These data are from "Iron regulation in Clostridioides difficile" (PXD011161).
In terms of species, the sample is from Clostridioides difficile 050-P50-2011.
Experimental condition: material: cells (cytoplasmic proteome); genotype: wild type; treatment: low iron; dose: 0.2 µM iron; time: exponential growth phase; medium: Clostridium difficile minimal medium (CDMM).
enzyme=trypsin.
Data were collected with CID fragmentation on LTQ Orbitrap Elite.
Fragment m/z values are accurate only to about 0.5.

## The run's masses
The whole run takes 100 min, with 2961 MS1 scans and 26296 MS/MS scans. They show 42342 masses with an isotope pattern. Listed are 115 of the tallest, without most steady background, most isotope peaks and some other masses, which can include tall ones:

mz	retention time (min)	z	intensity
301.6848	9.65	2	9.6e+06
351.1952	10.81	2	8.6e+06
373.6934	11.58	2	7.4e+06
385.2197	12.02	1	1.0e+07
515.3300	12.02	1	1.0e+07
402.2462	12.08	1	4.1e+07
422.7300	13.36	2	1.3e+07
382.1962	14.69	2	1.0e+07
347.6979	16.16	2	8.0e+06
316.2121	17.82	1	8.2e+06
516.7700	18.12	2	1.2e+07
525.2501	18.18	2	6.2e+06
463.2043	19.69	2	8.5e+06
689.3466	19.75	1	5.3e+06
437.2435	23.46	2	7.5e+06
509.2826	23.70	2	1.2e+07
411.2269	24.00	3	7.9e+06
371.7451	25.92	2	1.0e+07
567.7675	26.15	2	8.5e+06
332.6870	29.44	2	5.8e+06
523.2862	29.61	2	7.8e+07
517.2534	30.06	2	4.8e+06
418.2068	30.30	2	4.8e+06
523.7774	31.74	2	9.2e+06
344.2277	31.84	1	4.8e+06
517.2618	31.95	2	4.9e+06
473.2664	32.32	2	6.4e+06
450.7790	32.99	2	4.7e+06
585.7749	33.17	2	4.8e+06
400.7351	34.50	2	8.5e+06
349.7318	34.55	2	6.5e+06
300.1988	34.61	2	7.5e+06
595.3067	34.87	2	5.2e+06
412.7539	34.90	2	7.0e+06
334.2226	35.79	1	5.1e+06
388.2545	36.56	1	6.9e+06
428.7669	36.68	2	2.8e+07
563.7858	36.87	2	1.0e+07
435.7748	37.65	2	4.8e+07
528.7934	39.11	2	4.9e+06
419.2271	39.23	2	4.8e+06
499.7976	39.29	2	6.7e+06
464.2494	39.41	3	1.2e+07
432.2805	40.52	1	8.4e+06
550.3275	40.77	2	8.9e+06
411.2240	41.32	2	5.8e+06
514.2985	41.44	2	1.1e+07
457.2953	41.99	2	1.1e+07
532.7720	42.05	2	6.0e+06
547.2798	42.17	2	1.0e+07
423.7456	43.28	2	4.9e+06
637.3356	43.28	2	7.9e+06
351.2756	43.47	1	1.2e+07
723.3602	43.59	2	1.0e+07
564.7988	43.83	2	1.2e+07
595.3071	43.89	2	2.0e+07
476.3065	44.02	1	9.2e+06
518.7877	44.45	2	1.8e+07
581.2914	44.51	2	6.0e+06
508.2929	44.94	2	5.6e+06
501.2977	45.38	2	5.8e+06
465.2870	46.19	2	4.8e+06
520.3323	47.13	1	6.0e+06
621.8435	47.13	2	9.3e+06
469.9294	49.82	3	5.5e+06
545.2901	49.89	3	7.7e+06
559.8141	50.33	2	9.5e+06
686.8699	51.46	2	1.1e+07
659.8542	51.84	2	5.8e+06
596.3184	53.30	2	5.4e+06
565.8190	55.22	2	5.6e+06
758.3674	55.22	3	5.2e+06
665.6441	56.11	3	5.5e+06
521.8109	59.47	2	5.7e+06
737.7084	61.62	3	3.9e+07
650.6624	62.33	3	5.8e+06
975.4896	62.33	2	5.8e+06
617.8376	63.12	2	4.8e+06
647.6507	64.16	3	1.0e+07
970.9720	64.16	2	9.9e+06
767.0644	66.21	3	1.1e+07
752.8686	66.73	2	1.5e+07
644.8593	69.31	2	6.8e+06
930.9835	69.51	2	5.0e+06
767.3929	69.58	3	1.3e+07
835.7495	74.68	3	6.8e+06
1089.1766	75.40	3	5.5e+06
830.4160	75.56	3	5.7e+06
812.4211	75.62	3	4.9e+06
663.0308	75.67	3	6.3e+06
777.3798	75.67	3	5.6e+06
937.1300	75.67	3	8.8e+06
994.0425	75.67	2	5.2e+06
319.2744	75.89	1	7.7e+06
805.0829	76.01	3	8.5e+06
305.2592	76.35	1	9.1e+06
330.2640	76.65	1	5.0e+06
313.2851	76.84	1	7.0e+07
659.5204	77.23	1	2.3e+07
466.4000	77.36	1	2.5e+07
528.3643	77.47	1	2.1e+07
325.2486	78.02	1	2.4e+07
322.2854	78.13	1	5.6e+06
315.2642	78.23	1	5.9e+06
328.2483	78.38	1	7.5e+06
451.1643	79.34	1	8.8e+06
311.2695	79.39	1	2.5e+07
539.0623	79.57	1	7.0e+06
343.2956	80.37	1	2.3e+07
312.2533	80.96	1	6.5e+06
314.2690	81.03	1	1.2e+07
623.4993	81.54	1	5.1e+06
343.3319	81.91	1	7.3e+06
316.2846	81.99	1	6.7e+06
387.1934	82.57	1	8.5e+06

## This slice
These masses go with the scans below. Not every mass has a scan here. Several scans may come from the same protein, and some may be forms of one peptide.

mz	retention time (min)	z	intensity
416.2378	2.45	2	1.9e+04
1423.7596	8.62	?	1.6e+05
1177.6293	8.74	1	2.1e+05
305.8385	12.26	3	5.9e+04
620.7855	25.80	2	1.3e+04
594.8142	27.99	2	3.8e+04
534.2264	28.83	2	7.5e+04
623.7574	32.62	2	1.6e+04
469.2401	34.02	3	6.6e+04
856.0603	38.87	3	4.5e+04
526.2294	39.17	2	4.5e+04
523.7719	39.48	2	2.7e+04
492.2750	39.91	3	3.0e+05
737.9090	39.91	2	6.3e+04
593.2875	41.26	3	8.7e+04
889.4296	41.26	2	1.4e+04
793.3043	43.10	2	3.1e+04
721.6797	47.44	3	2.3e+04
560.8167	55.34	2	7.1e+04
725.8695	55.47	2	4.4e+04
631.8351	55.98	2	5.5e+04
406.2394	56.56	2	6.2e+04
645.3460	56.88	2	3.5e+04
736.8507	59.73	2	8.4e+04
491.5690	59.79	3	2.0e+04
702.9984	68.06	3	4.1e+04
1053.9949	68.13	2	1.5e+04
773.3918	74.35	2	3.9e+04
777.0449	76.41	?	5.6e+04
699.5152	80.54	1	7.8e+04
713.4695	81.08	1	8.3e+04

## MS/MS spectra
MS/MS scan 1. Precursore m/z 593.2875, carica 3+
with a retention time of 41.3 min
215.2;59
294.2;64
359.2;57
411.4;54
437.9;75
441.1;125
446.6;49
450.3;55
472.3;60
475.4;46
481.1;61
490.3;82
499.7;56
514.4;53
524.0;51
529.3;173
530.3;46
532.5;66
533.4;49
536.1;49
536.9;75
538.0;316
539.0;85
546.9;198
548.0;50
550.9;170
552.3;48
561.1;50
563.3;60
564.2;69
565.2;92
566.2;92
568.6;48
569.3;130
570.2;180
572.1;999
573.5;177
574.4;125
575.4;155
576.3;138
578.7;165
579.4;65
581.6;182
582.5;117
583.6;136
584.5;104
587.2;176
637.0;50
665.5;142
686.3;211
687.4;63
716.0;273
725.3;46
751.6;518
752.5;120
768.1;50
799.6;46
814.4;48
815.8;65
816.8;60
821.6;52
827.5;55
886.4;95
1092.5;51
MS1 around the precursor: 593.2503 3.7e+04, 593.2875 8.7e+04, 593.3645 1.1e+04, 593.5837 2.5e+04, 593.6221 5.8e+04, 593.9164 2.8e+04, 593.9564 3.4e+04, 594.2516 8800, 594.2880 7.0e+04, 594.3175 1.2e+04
Proposed sequence: GHYVANSYSLVPNNDK
Assignment confidence: probable, 90%
Competing matches: none
Fragment assignments:
- y5^2, 294.2
- b8^2, 446.6
- y4 or b9^2, 490.3
- b10-H2O^2, 538.0
- b10^2, 546.9
- y5-NH3, 570.2
- y5, 587.2
- y6, 686.3
- y6 M+1, 687.4
- y7, 799.6
- y8, 886.4
- b10, 1092.5

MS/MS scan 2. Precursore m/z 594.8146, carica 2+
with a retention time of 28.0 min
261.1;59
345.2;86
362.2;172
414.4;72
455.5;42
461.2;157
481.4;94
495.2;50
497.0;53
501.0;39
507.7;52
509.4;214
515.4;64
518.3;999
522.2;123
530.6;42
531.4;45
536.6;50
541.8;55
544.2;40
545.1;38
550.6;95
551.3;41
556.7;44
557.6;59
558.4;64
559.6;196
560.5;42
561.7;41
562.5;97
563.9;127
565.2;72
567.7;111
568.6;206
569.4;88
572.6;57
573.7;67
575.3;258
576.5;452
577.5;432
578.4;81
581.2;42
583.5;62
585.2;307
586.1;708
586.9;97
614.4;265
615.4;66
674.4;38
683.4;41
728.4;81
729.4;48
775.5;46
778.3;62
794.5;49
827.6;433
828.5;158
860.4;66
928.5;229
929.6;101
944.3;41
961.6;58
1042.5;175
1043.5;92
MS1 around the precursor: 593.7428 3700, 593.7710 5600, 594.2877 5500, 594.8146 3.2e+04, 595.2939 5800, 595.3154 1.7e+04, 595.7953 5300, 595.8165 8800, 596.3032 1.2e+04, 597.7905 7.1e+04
Proposed sequence: KVDATVNVTNQ
Assignment confidence: secure, 99%
Competing matches: none
Fragment assignments:
- y2, 261.1
- y3-NH3, 345.2
- y3, 362.2
- y4, 461.2
- b5, 515.4
- y5, 575.3
- prec-H2O^2, 586.1
- b6, 614.4
- b6 M+1, 615.4
- y6, 674.4
- b7, 728.4
- b7 M+1, 729.4
- y7, 775.5
- b8, 827.6
- b9, 928.5
- b9 M+1, 929.6
- b10, 1042.5

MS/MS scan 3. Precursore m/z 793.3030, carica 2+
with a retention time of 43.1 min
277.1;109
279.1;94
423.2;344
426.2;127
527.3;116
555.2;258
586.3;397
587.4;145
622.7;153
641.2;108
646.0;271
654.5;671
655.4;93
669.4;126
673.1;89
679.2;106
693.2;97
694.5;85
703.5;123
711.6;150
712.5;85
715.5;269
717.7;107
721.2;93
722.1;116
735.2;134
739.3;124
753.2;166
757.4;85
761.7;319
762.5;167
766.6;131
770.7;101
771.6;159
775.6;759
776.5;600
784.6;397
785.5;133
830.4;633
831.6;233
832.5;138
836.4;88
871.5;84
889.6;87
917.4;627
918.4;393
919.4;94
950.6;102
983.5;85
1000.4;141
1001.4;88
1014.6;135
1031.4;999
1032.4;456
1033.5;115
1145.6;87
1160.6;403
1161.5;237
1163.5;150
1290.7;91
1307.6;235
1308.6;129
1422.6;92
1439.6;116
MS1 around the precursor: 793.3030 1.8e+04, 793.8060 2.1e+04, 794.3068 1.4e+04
Proposed sequence: YDFENSDEYM[Oxidation]EK
Assignment confidence: secure, 99%
Competing matches: none
Fragment assignments:
- b2, 279.1
- y3, 423.2
- b3, 426.2
- a4, 527.3
- b4, 555.2
- y4, 586.3
- y4 M+1, 587.4
- y10^2, 654.5
- b5, 669.4
- y5, 715.5
- b6-NH3, 739.3
- prec-H2O^2, 784.6
- y6, 830.4
- y7, 917.4
- y7 M+1, 918.4
- b8, 1000.4
- b8 M+1, 1001.4
- y8, 1031.4
- y8 M+1, 1032.4
- b9-H2O, 1145.6
- y9, 1160.6
- y9 M+1, 1161.5
- b9, 1163.5
- y10, 1307.6
- y10 M+1, 1308.6
- y11, 1422.6
- b11, 1439.6

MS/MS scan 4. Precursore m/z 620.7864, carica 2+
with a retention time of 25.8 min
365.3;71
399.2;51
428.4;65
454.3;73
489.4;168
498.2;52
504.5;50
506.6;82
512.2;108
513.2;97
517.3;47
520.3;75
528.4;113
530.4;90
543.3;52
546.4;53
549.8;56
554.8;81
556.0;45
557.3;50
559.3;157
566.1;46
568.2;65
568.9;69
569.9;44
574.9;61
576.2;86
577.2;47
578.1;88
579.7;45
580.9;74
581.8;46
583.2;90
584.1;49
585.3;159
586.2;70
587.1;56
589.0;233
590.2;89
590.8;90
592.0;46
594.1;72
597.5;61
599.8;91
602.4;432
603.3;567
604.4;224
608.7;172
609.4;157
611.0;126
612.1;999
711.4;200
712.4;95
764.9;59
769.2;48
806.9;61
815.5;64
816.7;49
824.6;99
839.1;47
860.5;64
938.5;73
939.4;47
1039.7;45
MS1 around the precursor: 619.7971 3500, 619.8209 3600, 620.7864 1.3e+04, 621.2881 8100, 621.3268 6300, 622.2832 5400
Proposed sequence: SNTNLQAMM[Oxidation]SK
Assignment confidence: uncertain, 55%
Competing matches: SNTNLQAM[Oxidation]MSK (uncertain, 45%)
Too few site-determining ions to place the modification firmly.
Fragment assignments for the leading candidate:
- b4-H2O, 399.2
- y4, 512.2
- b5, 530.4
- y5, 583.2
- prec-H2O^2, 612.1
- y6, 711.4
- y6 M+1, 712.4
- y7, 824.6
- b8, 860.5
- y8, 938.5
- y8 M+1, 939.4
- y9, 1039.7

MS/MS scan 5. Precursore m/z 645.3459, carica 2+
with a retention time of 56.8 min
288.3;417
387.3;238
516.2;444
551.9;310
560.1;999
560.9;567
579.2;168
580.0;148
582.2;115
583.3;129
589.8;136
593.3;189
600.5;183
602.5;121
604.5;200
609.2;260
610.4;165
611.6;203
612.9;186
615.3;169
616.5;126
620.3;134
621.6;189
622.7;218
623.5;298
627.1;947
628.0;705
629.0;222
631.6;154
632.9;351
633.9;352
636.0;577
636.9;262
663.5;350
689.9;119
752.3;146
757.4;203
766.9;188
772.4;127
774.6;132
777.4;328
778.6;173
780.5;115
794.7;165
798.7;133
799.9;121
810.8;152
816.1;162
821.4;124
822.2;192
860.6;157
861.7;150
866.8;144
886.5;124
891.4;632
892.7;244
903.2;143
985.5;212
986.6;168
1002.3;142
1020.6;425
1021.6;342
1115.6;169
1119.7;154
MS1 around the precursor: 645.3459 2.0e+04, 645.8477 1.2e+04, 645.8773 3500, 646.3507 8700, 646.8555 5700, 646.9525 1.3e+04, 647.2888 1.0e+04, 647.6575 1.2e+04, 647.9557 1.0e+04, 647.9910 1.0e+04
Proposed sequence: GIVENNFEVLR
Assignment confidence: secure, 99%
Competing matches: none
Fragment assignments:
- y2, 288.3
- y3, 387.3
- y4, 516.2
- y9^2, 560.1
- prec-H2O^2, 636.0
- y5, 663.5
- b7-NH3, 757.4
- y6, 777.4
- y6 M+1, 778.6
- b8-NH3, 886.5
- y7, 891.4
- b9-NH3, 985.5
- b9-NH3 M+1, 986.6
- y8, 1020.6
- y8 M+1, 1021.6
- b10, 1115.6
- y9, 1119.7

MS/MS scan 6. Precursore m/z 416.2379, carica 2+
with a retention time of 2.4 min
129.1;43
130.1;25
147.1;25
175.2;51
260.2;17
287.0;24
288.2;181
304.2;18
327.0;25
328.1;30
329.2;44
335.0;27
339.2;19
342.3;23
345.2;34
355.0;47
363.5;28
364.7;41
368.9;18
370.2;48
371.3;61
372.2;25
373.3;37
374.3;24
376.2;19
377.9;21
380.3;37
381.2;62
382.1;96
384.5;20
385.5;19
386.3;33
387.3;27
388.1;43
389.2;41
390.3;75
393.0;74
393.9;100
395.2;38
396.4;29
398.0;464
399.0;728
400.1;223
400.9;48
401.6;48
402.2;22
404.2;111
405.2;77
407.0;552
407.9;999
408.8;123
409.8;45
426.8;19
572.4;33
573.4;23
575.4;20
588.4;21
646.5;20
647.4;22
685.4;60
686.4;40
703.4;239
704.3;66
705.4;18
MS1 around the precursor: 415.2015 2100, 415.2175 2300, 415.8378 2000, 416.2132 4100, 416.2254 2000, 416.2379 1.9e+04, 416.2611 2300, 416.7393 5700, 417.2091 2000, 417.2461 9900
Proposed sequence: KGANNSIK
Assignment confidence: probable, 95%
Competing matches: none
Fragment assignments:
- y1, 147.1
- y2, 260.2
- y5^2, 288.2
- b4, 371.3
- prec-H2O^2, 407.0
- b6, 572.4
- y7, 703.4
- y7 M+1, 704.3

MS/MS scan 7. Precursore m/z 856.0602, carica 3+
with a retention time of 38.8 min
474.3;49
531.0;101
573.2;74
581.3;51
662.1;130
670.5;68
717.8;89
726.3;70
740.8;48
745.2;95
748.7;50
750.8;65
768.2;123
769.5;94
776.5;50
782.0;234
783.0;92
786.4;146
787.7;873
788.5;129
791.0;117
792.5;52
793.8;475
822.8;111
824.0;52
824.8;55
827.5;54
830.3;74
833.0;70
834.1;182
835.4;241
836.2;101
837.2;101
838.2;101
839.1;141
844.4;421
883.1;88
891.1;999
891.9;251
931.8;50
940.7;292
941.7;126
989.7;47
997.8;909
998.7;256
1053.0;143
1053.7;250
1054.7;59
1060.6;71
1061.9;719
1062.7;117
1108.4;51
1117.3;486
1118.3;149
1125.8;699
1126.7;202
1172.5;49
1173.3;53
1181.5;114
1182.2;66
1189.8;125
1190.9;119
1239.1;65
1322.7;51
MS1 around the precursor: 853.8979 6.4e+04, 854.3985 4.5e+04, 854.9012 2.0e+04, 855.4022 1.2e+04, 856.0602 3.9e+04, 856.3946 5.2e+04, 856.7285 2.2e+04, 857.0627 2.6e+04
Proposed sequence: TSQQQNVNSEQFDLGNEEENKK
Assignment confidence: secure, 99%
Competing matches: none
Fragment assignments:
- y8^2, 474.3
- y9^2, 531.0
- b5, 573.2
- y11^2, 662.1
- y6, 776.5
- b7, 786.4
- y20^3, 793.8
- y21^3, 822.8
- y14^2, 834.1
- b15^2, 839.1
- y15^2, 891.1
- y16^2, 940.7
- y17^2, 997.8
- y9, 1060.6
- y18^2, 1061.9
- y19^2, 1125.8
- y20^2, 1189.8
- y11, 1322.7

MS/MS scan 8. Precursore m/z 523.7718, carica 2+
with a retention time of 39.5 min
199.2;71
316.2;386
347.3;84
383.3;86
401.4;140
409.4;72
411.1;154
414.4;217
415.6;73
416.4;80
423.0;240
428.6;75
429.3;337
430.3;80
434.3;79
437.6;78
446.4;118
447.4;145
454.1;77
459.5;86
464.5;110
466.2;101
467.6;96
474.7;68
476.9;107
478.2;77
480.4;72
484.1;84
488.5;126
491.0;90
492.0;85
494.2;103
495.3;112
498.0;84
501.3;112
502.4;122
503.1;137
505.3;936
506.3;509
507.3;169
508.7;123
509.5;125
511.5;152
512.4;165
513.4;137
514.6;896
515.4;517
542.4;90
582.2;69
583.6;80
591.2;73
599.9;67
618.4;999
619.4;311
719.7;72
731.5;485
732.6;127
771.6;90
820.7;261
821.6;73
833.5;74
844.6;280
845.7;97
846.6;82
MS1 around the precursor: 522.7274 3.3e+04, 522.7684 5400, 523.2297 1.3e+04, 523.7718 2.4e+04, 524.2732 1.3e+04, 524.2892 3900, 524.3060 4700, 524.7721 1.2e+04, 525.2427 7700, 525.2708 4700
Proposed sequence: SDLLINDEK
Assignment confidence: secure, 99%
Competing matches: none
Fragment assignments:
- b3, 316.2
- y7^2, 423.0
- b4, 429.3
- b4 M+1, 430.3
- y8^2, 480.4
- y4, 505.3
- prec-H2O^2, 514.6
- b5, 542.4
- y5, 618.4
- y5 M+1, 619.4
- y6, 731.5
- y6 M+1, 732.6
- b7, 771.6
- y7, 844.6
- y7 M+1, 845.7

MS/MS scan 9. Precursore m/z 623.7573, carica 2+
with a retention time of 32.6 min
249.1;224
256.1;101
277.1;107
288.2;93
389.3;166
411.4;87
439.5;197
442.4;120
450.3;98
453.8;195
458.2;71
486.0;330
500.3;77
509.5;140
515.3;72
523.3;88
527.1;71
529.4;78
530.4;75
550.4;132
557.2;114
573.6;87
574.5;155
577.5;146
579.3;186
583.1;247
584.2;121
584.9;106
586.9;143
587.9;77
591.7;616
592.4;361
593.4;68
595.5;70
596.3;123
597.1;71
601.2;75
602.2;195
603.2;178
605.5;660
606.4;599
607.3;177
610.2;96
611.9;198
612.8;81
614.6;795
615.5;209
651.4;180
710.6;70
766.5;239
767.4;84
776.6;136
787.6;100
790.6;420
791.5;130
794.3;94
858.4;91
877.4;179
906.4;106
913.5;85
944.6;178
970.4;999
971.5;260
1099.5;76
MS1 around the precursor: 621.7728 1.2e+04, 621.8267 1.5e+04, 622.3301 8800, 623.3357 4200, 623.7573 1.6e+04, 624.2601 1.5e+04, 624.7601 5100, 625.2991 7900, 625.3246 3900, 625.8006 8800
Proposed sequence: FEGM[Oxidation]DM[Oxidation]DTLR
Assignment confidence: secure, 99%
Competing matches: none
Fragment assignments:
- a2, 249.1
- b2, 277.1
- y2, 288.2
- y3, 389.3
- y8^2, 486.0
- y9^2, 550.4
- b5, 596.3
- prec-H2O^2, 614.6
- y5, 651.4
- y6, 766.5
- y6 M+1, 767.4
- b7, 858.4
- y7, 913.5
- y8, 970.4
- y8 M+1, 971.5
- y9, 1099.5

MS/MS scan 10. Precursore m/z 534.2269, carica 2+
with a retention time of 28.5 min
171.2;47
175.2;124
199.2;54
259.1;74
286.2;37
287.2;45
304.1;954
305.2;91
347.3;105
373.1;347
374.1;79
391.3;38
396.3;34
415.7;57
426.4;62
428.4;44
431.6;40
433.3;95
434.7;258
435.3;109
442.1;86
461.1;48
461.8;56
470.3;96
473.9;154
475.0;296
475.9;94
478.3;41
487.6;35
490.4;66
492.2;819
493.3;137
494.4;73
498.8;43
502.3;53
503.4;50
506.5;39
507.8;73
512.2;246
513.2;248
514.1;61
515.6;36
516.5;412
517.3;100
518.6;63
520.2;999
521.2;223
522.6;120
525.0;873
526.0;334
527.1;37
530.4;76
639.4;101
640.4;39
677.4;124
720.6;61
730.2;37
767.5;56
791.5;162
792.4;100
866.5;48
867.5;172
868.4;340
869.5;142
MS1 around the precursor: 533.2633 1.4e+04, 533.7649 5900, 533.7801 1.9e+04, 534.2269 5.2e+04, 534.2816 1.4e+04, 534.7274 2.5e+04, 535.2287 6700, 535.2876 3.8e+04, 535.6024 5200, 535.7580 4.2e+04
Proposed sequence: EM[Oxidation]NFPEER
Assignment confidence: secure, 99%
Competing matches: none
Fragment assignments:
- y1, 175.2
- b2-H2O, 259.1
- y2-H2O, 286.2
- y2-NH3, 287.2
- y2, 304.1
- b3-H2O, 373.1
- b3, 391.3
- y6^2, 396.3
- y3, 433.3
- y4-NH3, 513.2
- y4-NH3 M+1, 514.1
- b4-H2O, 520.2
- b4-H2O M+1, 521.2
- prec-H2O^2, 525.0
- y4, 530.4
- y5, 677.4
- y6, 791.5
- y6 M+1, 792.4

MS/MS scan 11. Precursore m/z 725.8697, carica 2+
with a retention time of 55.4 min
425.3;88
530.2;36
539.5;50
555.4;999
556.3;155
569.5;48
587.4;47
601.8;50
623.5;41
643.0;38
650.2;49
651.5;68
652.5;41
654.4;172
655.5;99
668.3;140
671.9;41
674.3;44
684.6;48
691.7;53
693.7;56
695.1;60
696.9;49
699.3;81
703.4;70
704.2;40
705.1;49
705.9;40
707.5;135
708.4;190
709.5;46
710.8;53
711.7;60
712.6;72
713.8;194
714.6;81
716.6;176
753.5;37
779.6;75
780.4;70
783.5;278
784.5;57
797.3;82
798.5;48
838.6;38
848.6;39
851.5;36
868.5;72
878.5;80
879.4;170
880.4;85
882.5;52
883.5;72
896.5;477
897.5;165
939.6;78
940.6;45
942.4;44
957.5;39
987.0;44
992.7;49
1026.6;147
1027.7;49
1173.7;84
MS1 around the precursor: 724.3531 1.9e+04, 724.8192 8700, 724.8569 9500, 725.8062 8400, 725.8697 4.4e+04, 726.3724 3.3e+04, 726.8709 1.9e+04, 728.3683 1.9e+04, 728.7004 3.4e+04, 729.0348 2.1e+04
Proposed sequence: NYFSGVEVPPSVR
Assignment confidence: secure, 99%
Competing matches: none
Fragment assignments:
- b3, 425.3
- y5, 555.4
- y5 M+1, 556.3
- y11^2, 587.4
- y6, 654.4
- b6, 668.3
- y7, 783.5
- y7 M+1, 784.5
- b7, 797.3
- b8-H2O, 878.5
- b8-NH3, 879.4
- b8-NH3 M+1, 880.4
- y8, 882.5
- b8, 896.5
- b8 M+1, 897.5
- y9, 939.6
- y9 M+1, 940.6
- y10, 1026.6
- y10 M+1, 1027.7
- y11, 1173.7

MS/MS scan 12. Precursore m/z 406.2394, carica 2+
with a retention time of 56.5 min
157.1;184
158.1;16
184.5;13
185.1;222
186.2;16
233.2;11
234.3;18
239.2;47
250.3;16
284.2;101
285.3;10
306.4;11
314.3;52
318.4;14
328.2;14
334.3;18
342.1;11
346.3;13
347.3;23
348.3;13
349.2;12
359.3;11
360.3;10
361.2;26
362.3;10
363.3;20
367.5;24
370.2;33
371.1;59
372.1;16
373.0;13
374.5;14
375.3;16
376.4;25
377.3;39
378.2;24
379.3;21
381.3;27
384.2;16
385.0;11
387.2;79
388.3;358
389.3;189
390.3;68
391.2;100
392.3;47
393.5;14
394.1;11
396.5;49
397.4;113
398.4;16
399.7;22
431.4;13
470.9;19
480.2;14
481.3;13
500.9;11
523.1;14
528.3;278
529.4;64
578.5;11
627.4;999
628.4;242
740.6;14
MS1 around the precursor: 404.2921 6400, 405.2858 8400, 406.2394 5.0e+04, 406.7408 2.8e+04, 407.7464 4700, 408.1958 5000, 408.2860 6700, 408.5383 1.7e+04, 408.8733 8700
Proposed sequence: ALVFFSK
Assignment confidence: probable, 95%
Competing matches: none
Fragment assignments:
- a2, 157.1
- b2, 185.1
- b3, 284.2
- y5^2, 314.3
- y3, 381.3
- prec-H2O^2, 397.4
- y4, 528.3
- y4 M+1, 529.4
- y5, 627.4
- y5 M+1, 628.4

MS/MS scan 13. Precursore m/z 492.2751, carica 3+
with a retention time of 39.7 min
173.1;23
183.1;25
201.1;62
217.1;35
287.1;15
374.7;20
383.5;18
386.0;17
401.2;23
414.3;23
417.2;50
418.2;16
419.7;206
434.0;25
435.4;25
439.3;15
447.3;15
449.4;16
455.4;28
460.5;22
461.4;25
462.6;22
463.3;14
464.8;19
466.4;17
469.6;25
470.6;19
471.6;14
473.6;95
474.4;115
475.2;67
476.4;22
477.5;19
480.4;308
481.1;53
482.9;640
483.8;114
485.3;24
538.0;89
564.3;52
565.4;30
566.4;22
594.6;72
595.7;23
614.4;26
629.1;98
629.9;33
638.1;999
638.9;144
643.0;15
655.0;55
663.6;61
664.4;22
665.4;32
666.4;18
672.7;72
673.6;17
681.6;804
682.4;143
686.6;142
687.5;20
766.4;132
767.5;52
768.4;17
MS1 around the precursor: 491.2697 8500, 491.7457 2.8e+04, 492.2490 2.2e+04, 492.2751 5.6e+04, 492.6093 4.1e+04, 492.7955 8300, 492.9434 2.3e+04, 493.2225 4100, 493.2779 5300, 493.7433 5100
Proposed sequence: ISSLLEENKNLSK
Assignment confidence: secure, 99%
Competing matches: none
Fragment assignments:
- a2, 173.1
- b2-H2O, 183.1
- b2, 201.1
- y2-NH3, 217.1
- b4, 401.2
- y11-H2O^3, 419.7
- y4, 461.4
- y9^2, 538.0
- y11-H2O^2, 629.1
- y11^2, 638.1
- y12^2, 681.6

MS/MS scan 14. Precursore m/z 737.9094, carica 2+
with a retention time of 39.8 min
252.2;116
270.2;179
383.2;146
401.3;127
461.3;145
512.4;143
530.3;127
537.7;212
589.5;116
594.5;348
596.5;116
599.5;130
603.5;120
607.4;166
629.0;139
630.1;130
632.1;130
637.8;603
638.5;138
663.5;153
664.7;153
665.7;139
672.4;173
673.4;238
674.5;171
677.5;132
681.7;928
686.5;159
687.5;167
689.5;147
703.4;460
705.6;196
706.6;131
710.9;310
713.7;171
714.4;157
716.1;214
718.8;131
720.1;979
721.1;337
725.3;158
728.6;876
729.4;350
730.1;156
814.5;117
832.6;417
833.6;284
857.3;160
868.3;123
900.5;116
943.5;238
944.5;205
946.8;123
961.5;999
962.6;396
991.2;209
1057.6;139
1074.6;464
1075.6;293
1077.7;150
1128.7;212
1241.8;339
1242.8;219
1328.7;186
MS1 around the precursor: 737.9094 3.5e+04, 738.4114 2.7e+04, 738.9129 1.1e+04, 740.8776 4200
Same neutral mass as scan 13, at another charge and at about the same time. The peaks in common include scan 13's b4, y4, y11^2 and y12^2.
Proposed sequence: ISSLLEENKNLSK
Assignment confidence: secure, 99%
Competing matches: none
Fragment assignments:
- b3-H2O, 270.2
- b4-H2O, 383.2
- b4, 401.3
- y4, 461.3
- y5, 589.5
- y10^2, 594.5
- y11^2, 637.8
- y12^2, 681.7
- y6, 703.4
- prec-H2O^2, 728.6
- y7-H2O, 814.5
- y7, 832.6
- y7 M+1, 833.6
- y8-H2O, 943.5
- y8, 961.5
- y8 M+1, 962.6
- y9-NH3, 1057.6
- y9, 1074.6
- y9 M+1, 1075.6
- b10, 1128.7
- b11, 1241.8
- b11 M+1, 1242.8
- b12, 1328.7

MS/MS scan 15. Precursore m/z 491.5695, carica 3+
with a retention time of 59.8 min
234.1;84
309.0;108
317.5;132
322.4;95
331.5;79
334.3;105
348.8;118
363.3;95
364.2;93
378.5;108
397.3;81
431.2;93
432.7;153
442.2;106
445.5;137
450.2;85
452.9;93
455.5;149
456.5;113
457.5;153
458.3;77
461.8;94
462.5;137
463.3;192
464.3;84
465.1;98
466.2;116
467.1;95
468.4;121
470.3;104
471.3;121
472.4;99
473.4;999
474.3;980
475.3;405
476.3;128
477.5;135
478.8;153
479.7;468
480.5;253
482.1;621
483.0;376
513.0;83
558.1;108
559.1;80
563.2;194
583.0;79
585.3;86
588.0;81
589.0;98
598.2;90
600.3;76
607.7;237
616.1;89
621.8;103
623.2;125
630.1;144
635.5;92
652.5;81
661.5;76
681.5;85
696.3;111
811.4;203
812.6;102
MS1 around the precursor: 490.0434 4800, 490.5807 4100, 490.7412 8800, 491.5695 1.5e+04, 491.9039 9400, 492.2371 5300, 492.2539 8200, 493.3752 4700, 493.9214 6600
Proposed sequence: M[Oxidation]SLQSVDSIFDSK
Assignment confidence: probable, 90%
Competing matches: none
Fragment assignments:
- y2, 234.1
- b6^2, 331.5
- y6^2, 348.8
- b8^2, 432.7
- b5 or y10^2, 563.2
- y6, 696.3
- y7, 811.4

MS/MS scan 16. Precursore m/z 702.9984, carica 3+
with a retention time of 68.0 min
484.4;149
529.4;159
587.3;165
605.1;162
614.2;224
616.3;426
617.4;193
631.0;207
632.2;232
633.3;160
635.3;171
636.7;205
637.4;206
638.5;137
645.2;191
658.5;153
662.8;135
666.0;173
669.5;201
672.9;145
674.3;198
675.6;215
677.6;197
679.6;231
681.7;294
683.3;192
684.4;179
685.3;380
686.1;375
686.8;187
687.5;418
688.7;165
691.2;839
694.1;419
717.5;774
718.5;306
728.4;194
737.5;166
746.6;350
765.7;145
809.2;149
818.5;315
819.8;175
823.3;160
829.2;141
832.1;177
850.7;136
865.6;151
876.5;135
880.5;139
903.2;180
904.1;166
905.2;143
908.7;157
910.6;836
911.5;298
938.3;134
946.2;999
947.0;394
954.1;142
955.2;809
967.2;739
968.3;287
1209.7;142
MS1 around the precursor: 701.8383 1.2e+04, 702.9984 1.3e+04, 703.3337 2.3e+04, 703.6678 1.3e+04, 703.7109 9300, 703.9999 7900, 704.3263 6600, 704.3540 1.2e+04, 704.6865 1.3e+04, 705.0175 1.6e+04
Proposed sequence: VVSWYDNEM[Oxidation]SYTSQLIR
Assignment confidence: secure, 99%
Competing matches: none
Fragment assignments:
- y8^2, 484.4
- y4, 529.4
- b10^2, 614.2
- y5, 616.3
- y5 M+1, 617.4
- b5, 635.3
- y11^2, 679.6
- y6, 717.5
- y6 M+1, 718.5
- b12^2, 746.6
- y13^2, 818.5
- y7, 880.5
- b15^2, 910.6
- y15^2, 955.2
- b16^2, 967.2

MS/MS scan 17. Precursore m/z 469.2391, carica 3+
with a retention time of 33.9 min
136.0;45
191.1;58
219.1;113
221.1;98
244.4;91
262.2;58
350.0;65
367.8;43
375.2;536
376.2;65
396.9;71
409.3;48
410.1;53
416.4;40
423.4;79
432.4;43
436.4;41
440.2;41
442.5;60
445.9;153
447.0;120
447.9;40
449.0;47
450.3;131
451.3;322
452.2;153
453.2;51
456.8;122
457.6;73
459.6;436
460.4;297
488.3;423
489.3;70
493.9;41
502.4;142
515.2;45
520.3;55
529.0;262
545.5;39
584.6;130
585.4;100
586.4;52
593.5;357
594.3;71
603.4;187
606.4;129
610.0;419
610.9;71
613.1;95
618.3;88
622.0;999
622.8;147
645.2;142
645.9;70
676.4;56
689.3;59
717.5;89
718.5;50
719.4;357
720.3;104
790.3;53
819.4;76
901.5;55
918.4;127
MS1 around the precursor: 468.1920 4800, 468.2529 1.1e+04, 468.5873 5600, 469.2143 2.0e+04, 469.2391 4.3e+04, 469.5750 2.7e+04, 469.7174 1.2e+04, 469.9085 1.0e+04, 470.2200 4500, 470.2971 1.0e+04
Proposed sequence: YGENPKNDISIR
Assignment confidence: secure, 99%
Competing matches: none
Fragment assignments:
- b2, 221.1
- y3, 375.2
- y3 M+1, 376.2
- y7^2, 423.4
- b8^2, 459.6
- y4, 488.3
- y4 M+1, 489.3
- y9^2, 529.0
- y10^2, 593.5
- y5, 603.4
- y11^2, 622.0
- b6, 689.3
- y6, 717.5
- y6 M+1, 718.5
- b8, 918.4

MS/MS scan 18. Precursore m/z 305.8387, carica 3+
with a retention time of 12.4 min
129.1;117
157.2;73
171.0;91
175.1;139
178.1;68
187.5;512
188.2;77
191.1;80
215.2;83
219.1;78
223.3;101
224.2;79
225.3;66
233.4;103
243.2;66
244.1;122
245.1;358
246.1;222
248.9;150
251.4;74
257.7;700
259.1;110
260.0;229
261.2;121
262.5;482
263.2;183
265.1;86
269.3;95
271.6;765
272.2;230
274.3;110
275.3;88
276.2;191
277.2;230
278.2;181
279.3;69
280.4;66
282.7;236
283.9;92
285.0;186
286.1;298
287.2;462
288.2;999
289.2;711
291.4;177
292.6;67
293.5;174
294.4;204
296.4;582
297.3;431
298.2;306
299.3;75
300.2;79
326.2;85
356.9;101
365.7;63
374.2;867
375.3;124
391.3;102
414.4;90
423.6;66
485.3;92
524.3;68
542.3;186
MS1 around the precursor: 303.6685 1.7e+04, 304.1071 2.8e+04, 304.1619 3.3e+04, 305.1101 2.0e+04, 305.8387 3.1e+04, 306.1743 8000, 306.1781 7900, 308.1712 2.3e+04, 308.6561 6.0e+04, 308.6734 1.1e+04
Proposed sequence: GKLDGAAQR
Assignment confidence: secure, 98%
Competing matches: none
Fragment assignments:
- y1-H2O, 157.2
- y1, 175.1
- y4^2, 223.3
- b6^2, 271.6
- y8^3, 287.2
- y7^2, 365.7
- y3, 374.2
- y3 M+1, 375.3
- b4, 414.4
- b6-H2O, 524.3
- b6, 542.3

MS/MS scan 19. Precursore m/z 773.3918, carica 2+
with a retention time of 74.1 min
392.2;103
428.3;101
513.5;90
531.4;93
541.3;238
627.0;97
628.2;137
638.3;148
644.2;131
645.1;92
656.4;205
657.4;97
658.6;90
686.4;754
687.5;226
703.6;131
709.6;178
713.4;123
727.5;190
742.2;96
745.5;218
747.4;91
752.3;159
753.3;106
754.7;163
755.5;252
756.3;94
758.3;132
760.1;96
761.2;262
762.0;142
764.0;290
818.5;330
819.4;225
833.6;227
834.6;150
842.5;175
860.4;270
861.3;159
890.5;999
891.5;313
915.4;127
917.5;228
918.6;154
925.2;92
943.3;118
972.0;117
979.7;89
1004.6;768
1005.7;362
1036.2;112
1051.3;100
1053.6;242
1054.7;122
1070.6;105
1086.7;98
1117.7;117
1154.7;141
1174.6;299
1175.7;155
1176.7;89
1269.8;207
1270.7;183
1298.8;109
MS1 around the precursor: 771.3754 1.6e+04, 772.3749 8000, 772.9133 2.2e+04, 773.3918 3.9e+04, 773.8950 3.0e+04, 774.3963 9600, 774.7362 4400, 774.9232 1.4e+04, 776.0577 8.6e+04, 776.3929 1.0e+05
Proposed sequence: LYDTYGFPIDLTK
Assignment confidence: secure, 99%
Competing matches: none
Fragment assignments:
- b3, 392.2
- b5-H2O, 638.3
- b5, 656.4
- b5 M+1, 657.4
- y6, 686.4
- y6 M+1, 687.5
- b6, 713.4
- y7, 833.6
- y7 M+1, 834.6
- b7-H2O, 842.5
- b7, 860.4
- b7 M+1, 861.3
- y8, 890.5
- y8 M+1, 891.5
- y9, 1053.6
- y9 M+1, 1054.7
- b9, 1070.6
- y10, 1154.7
- y11, 1269.8
- y11 M+1, 1270.7
- b11, 1298.8

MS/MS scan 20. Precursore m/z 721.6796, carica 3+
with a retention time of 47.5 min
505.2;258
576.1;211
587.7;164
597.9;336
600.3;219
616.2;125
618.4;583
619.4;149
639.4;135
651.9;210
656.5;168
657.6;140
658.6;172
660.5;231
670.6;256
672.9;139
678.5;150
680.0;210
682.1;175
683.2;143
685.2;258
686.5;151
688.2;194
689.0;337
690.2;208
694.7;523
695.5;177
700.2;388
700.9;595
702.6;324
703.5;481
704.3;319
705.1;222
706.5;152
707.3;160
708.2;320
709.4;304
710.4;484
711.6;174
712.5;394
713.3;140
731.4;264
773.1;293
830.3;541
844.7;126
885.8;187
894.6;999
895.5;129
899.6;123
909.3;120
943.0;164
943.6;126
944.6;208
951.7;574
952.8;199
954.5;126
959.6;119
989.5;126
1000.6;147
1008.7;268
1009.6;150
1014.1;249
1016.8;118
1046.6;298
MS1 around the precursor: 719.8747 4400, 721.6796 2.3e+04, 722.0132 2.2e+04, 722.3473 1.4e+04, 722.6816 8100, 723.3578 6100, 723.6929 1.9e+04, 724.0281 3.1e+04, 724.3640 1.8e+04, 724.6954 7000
Proposed sequence: M[Oxidation]NNENEQLKSDLLINDEK
Assignment confidence: secure, 99%
Competing matches: none
Fragment assignments:
- y4 or b4, 505.2
- y5-H2O, 600.3
- y5, 618.4
- y5 M+1, 619.4
- b11^2, 660.5
- y6, 731.4
- y13^2, 773.1
- y14^2 or b14^2, 830.3
- y15^2, 894.6
- b16^2, 944.6
- y16^2, 951.7
- y8, 959.6
- b8, 989.5
- y17^2, 1008.7
- y9, 1046.6

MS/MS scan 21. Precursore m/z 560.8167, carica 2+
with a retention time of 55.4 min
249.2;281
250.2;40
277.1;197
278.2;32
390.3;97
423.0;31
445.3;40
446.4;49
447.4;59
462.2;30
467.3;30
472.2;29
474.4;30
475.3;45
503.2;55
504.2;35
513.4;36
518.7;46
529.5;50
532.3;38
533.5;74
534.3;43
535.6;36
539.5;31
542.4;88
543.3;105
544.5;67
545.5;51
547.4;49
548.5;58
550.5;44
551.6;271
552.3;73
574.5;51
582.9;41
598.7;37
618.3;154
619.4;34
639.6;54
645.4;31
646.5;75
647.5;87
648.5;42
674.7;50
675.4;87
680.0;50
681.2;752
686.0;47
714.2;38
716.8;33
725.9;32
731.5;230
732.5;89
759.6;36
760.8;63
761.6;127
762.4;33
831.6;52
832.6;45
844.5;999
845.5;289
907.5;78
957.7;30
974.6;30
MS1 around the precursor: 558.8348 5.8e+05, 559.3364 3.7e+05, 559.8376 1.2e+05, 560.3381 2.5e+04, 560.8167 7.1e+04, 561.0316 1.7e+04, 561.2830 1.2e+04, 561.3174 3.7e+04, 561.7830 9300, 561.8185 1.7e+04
Proposed sequence: YILLNDEIK
Assignment confidence: secure, 99%
Competing matches: none
Fragment assignments:
- a2, 249.2
- b2, 277.1
- b3, 390.3
- b4, 503.2
- y5, 618.3
- y5 M+1, 619.4
- y6, 731.5
- y7, 844.5
- y7 M+1, 845.5
- b8, 974.6

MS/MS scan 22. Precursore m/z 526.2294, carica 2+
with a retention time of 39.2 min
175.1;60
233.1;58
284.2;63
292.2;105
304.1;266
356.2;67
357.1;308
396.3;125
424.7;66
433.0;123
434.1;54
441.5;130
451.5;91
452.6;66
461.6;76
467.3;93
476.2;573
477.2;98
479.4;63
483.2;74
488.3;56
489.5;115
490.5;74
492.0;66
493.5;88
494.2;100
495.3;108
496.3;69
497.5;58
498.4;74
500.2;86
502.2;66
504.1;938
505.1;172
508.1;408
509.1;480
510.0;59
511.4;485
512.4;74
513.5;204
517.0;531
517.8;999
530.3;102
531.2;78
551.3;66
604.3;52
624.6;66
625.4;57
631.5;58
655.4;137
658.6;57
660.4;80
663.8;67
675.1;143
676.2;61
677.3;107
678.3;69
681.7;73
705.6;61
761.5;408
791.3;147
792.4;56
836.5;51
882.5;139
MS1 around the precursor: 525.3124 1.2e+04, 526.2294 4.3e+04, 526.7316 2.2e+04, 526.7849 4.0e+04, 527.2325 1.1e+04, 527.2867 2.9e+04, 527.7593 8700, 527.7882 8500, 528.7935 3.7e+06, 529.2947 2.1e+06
Compared with scan 10, this peptide measures about 15.99 Da lighter. The peaks in common include scan 10's y1, y2, y4, y5, y6 and y6^2.
Proposed sequence: EMNFPEER
Assignment confidence: secure, 99%
Competing matches: none
Fragment assignments:
- y1, 175.1
- a2, 233.1
- y2, 304.1
- b3-H2O, 357.1
- y6^2, 396.3
- a4, 494.2
- b4-H2O, 504.1
- prec-H2O^2, 517.0
- y4, 530.3
- y5, 677.3
- y6, 791.3
- y6 M+1, 792.4

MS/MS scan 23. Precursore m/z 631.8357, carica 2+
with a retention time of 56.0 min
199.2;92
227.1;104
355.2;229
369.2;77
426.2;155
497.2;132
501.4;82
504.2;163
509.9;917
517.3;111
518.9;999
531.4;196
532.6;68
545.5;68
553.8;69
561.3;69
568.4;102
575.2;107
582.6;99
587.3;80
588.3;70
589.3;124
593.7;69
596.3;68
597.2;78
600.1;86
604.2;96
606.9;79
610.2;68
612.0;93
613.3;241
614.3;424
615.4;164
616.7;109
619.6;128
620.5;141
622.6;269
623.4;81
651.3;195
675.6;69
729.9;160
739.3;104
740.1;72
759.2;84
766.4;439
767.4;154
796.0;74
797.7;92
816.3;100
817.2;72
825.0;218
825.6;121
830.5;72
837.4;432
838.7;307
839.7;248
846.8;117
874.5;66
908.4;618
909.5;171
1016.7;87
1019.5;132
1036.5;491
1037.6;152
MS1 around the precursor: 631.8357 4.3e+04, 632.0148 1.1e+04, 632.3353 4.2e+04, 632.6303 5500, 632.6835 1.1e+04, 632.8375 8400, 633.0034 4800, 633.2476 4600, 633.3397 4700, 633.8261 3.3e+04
Proposed sequence: LIQAADFDIEK
Assignment confidence: secure, 99%
Competing matches: none
Fragment assignments:
- a2, 199.2
- b2, 227.1
- b3, 355.2
- b4, 426.2
- b5, 497.2
- y4, 504.2
- y9-H2O^2, 509.9
- y9^2, 518.9
- y10^2, 575.2
- y5, 651.3
- b7, 759.2
- y6, 766.4
- y6 M+1, 767.4
- y7, 837.4
- b8, 874.5
- y8, 908.4
- y8 M+1, 909.5
- y9-NH3, 1019.5
- y9, 1036.5
- y9 M+1, 1037.6

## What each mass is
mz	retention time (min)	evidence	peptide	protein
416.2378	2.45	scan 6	KGANNSIK	alaS
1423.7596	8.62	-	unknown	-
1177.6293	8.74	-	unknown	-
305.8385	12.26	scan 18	GKLDGAAQR	gapA
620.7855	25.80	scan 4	SNTNLQAMM[Oxidation]SK (site uncertain)	NfeD family protein (A0A031WG05)
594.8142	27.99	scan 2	KVDATVNVTNQ	NfeD family protein (A0A031WG05)
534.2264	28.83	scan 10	EM[Oxidation]NFPEER	alaS
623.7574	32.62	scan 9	FEGM[Oxidation]DM[Oxidation]DTLR	alaS
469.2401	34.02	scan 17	YGENPKNDISIR	alaS
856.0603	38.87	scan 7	TSQQQNVNSEQFDLGNEEENKK	N-acetylmuramoyl-L-alanine amidase (A0AAN5VM12)
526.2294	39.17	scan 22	EMNFPEER	alaS
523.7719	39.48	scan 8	SDLLINDEK	Phage protein (A0AB74QEW7)
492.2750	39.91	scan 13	ISSLLEENKNLSK	alaS
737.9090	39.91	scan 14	ISSLLEENKNLSK	alaS
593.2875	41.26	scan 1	GHYVANSYSLVPNNDK	alaS
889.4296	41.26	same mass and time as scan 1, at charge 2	GHYVANSYSLVPNNDK	alaS
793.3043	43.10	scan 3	YDFENSDEYM[Oxidation]EK	Phage protein (A0AB74QEW7)
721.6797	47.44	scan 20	M[Oxidation]NNENEQLKSDLLINDEK	Phage protein (A0AB74QEW7)
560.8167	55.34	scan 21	YILLNDEIK	Phage protein (A0AB74QEW7)
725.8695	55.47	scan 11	NYFSGVEVPPSVR	alaS
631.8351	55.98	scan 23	LIQAADFDIEK	clpX
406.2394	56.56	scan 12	ALVFFSK	ptb
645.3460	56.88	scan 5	GIVENNFEVLR	N-acetylmuramoyl-L-alanine amidase (A0AAN5VM12)
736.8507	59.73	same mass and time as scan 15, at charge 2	M[Oxidation]SLQSVDSIFDSK	alaS
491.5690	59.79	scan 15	M[Oxidation]SLQSVDSIFDSK	alaS
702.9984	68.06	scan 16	VVSWYDNEM[Oxidation]SYTSQLIR	gapA
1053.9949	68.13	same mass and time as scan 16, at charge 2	VVSWYDNEM[Oxidation]SYTSQLIR	gapA
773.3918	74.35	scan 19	LYDTYGFPIDLTK	alaS
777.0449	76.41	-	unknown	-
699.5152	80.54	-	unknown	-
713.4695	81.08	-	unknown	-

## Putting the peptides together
- Scans 1, 6, 9, 10, 11, 13, 14, 15, 17, 19 and 22: 9 peptides of Alanine--tRNA ligase (alaS, Q18BE7). These scans cover residues 21-36, 50-62, 141-148, 263-274, 393-405, 527-534, 734-746, 755-767 and 780-789 of its 879 residues.
- Scans 2 and 4: 2 peptides of NfeD family protein (BN1095_630003, A0A031WG05). These scans cover residues 75-85 and 138-148 of its 148 residues.
- Scans 3, 8, 20 and 21: 4 peptides of Phage protein (SAMEA1402399_02943, A0AB74QEW7). These scans cover residues 1-18, 85-93 and 219-230 of its 554 residues.
- Scans 5 and 7: 2 peptides of N-acetylmuramoyl-L-alanine amidase (KRM00_001698, A0AAN5VM12). These scans cover residues 93-114 and 241-251 of its 301 residues.
- Scans 16 and 18: 2 peptides of Glyceraldehyde-3-phosphate dehydrogenase (gapA, A0A031WJM9). These scans cover residues 226-234 and 309-325 of its 335 residues.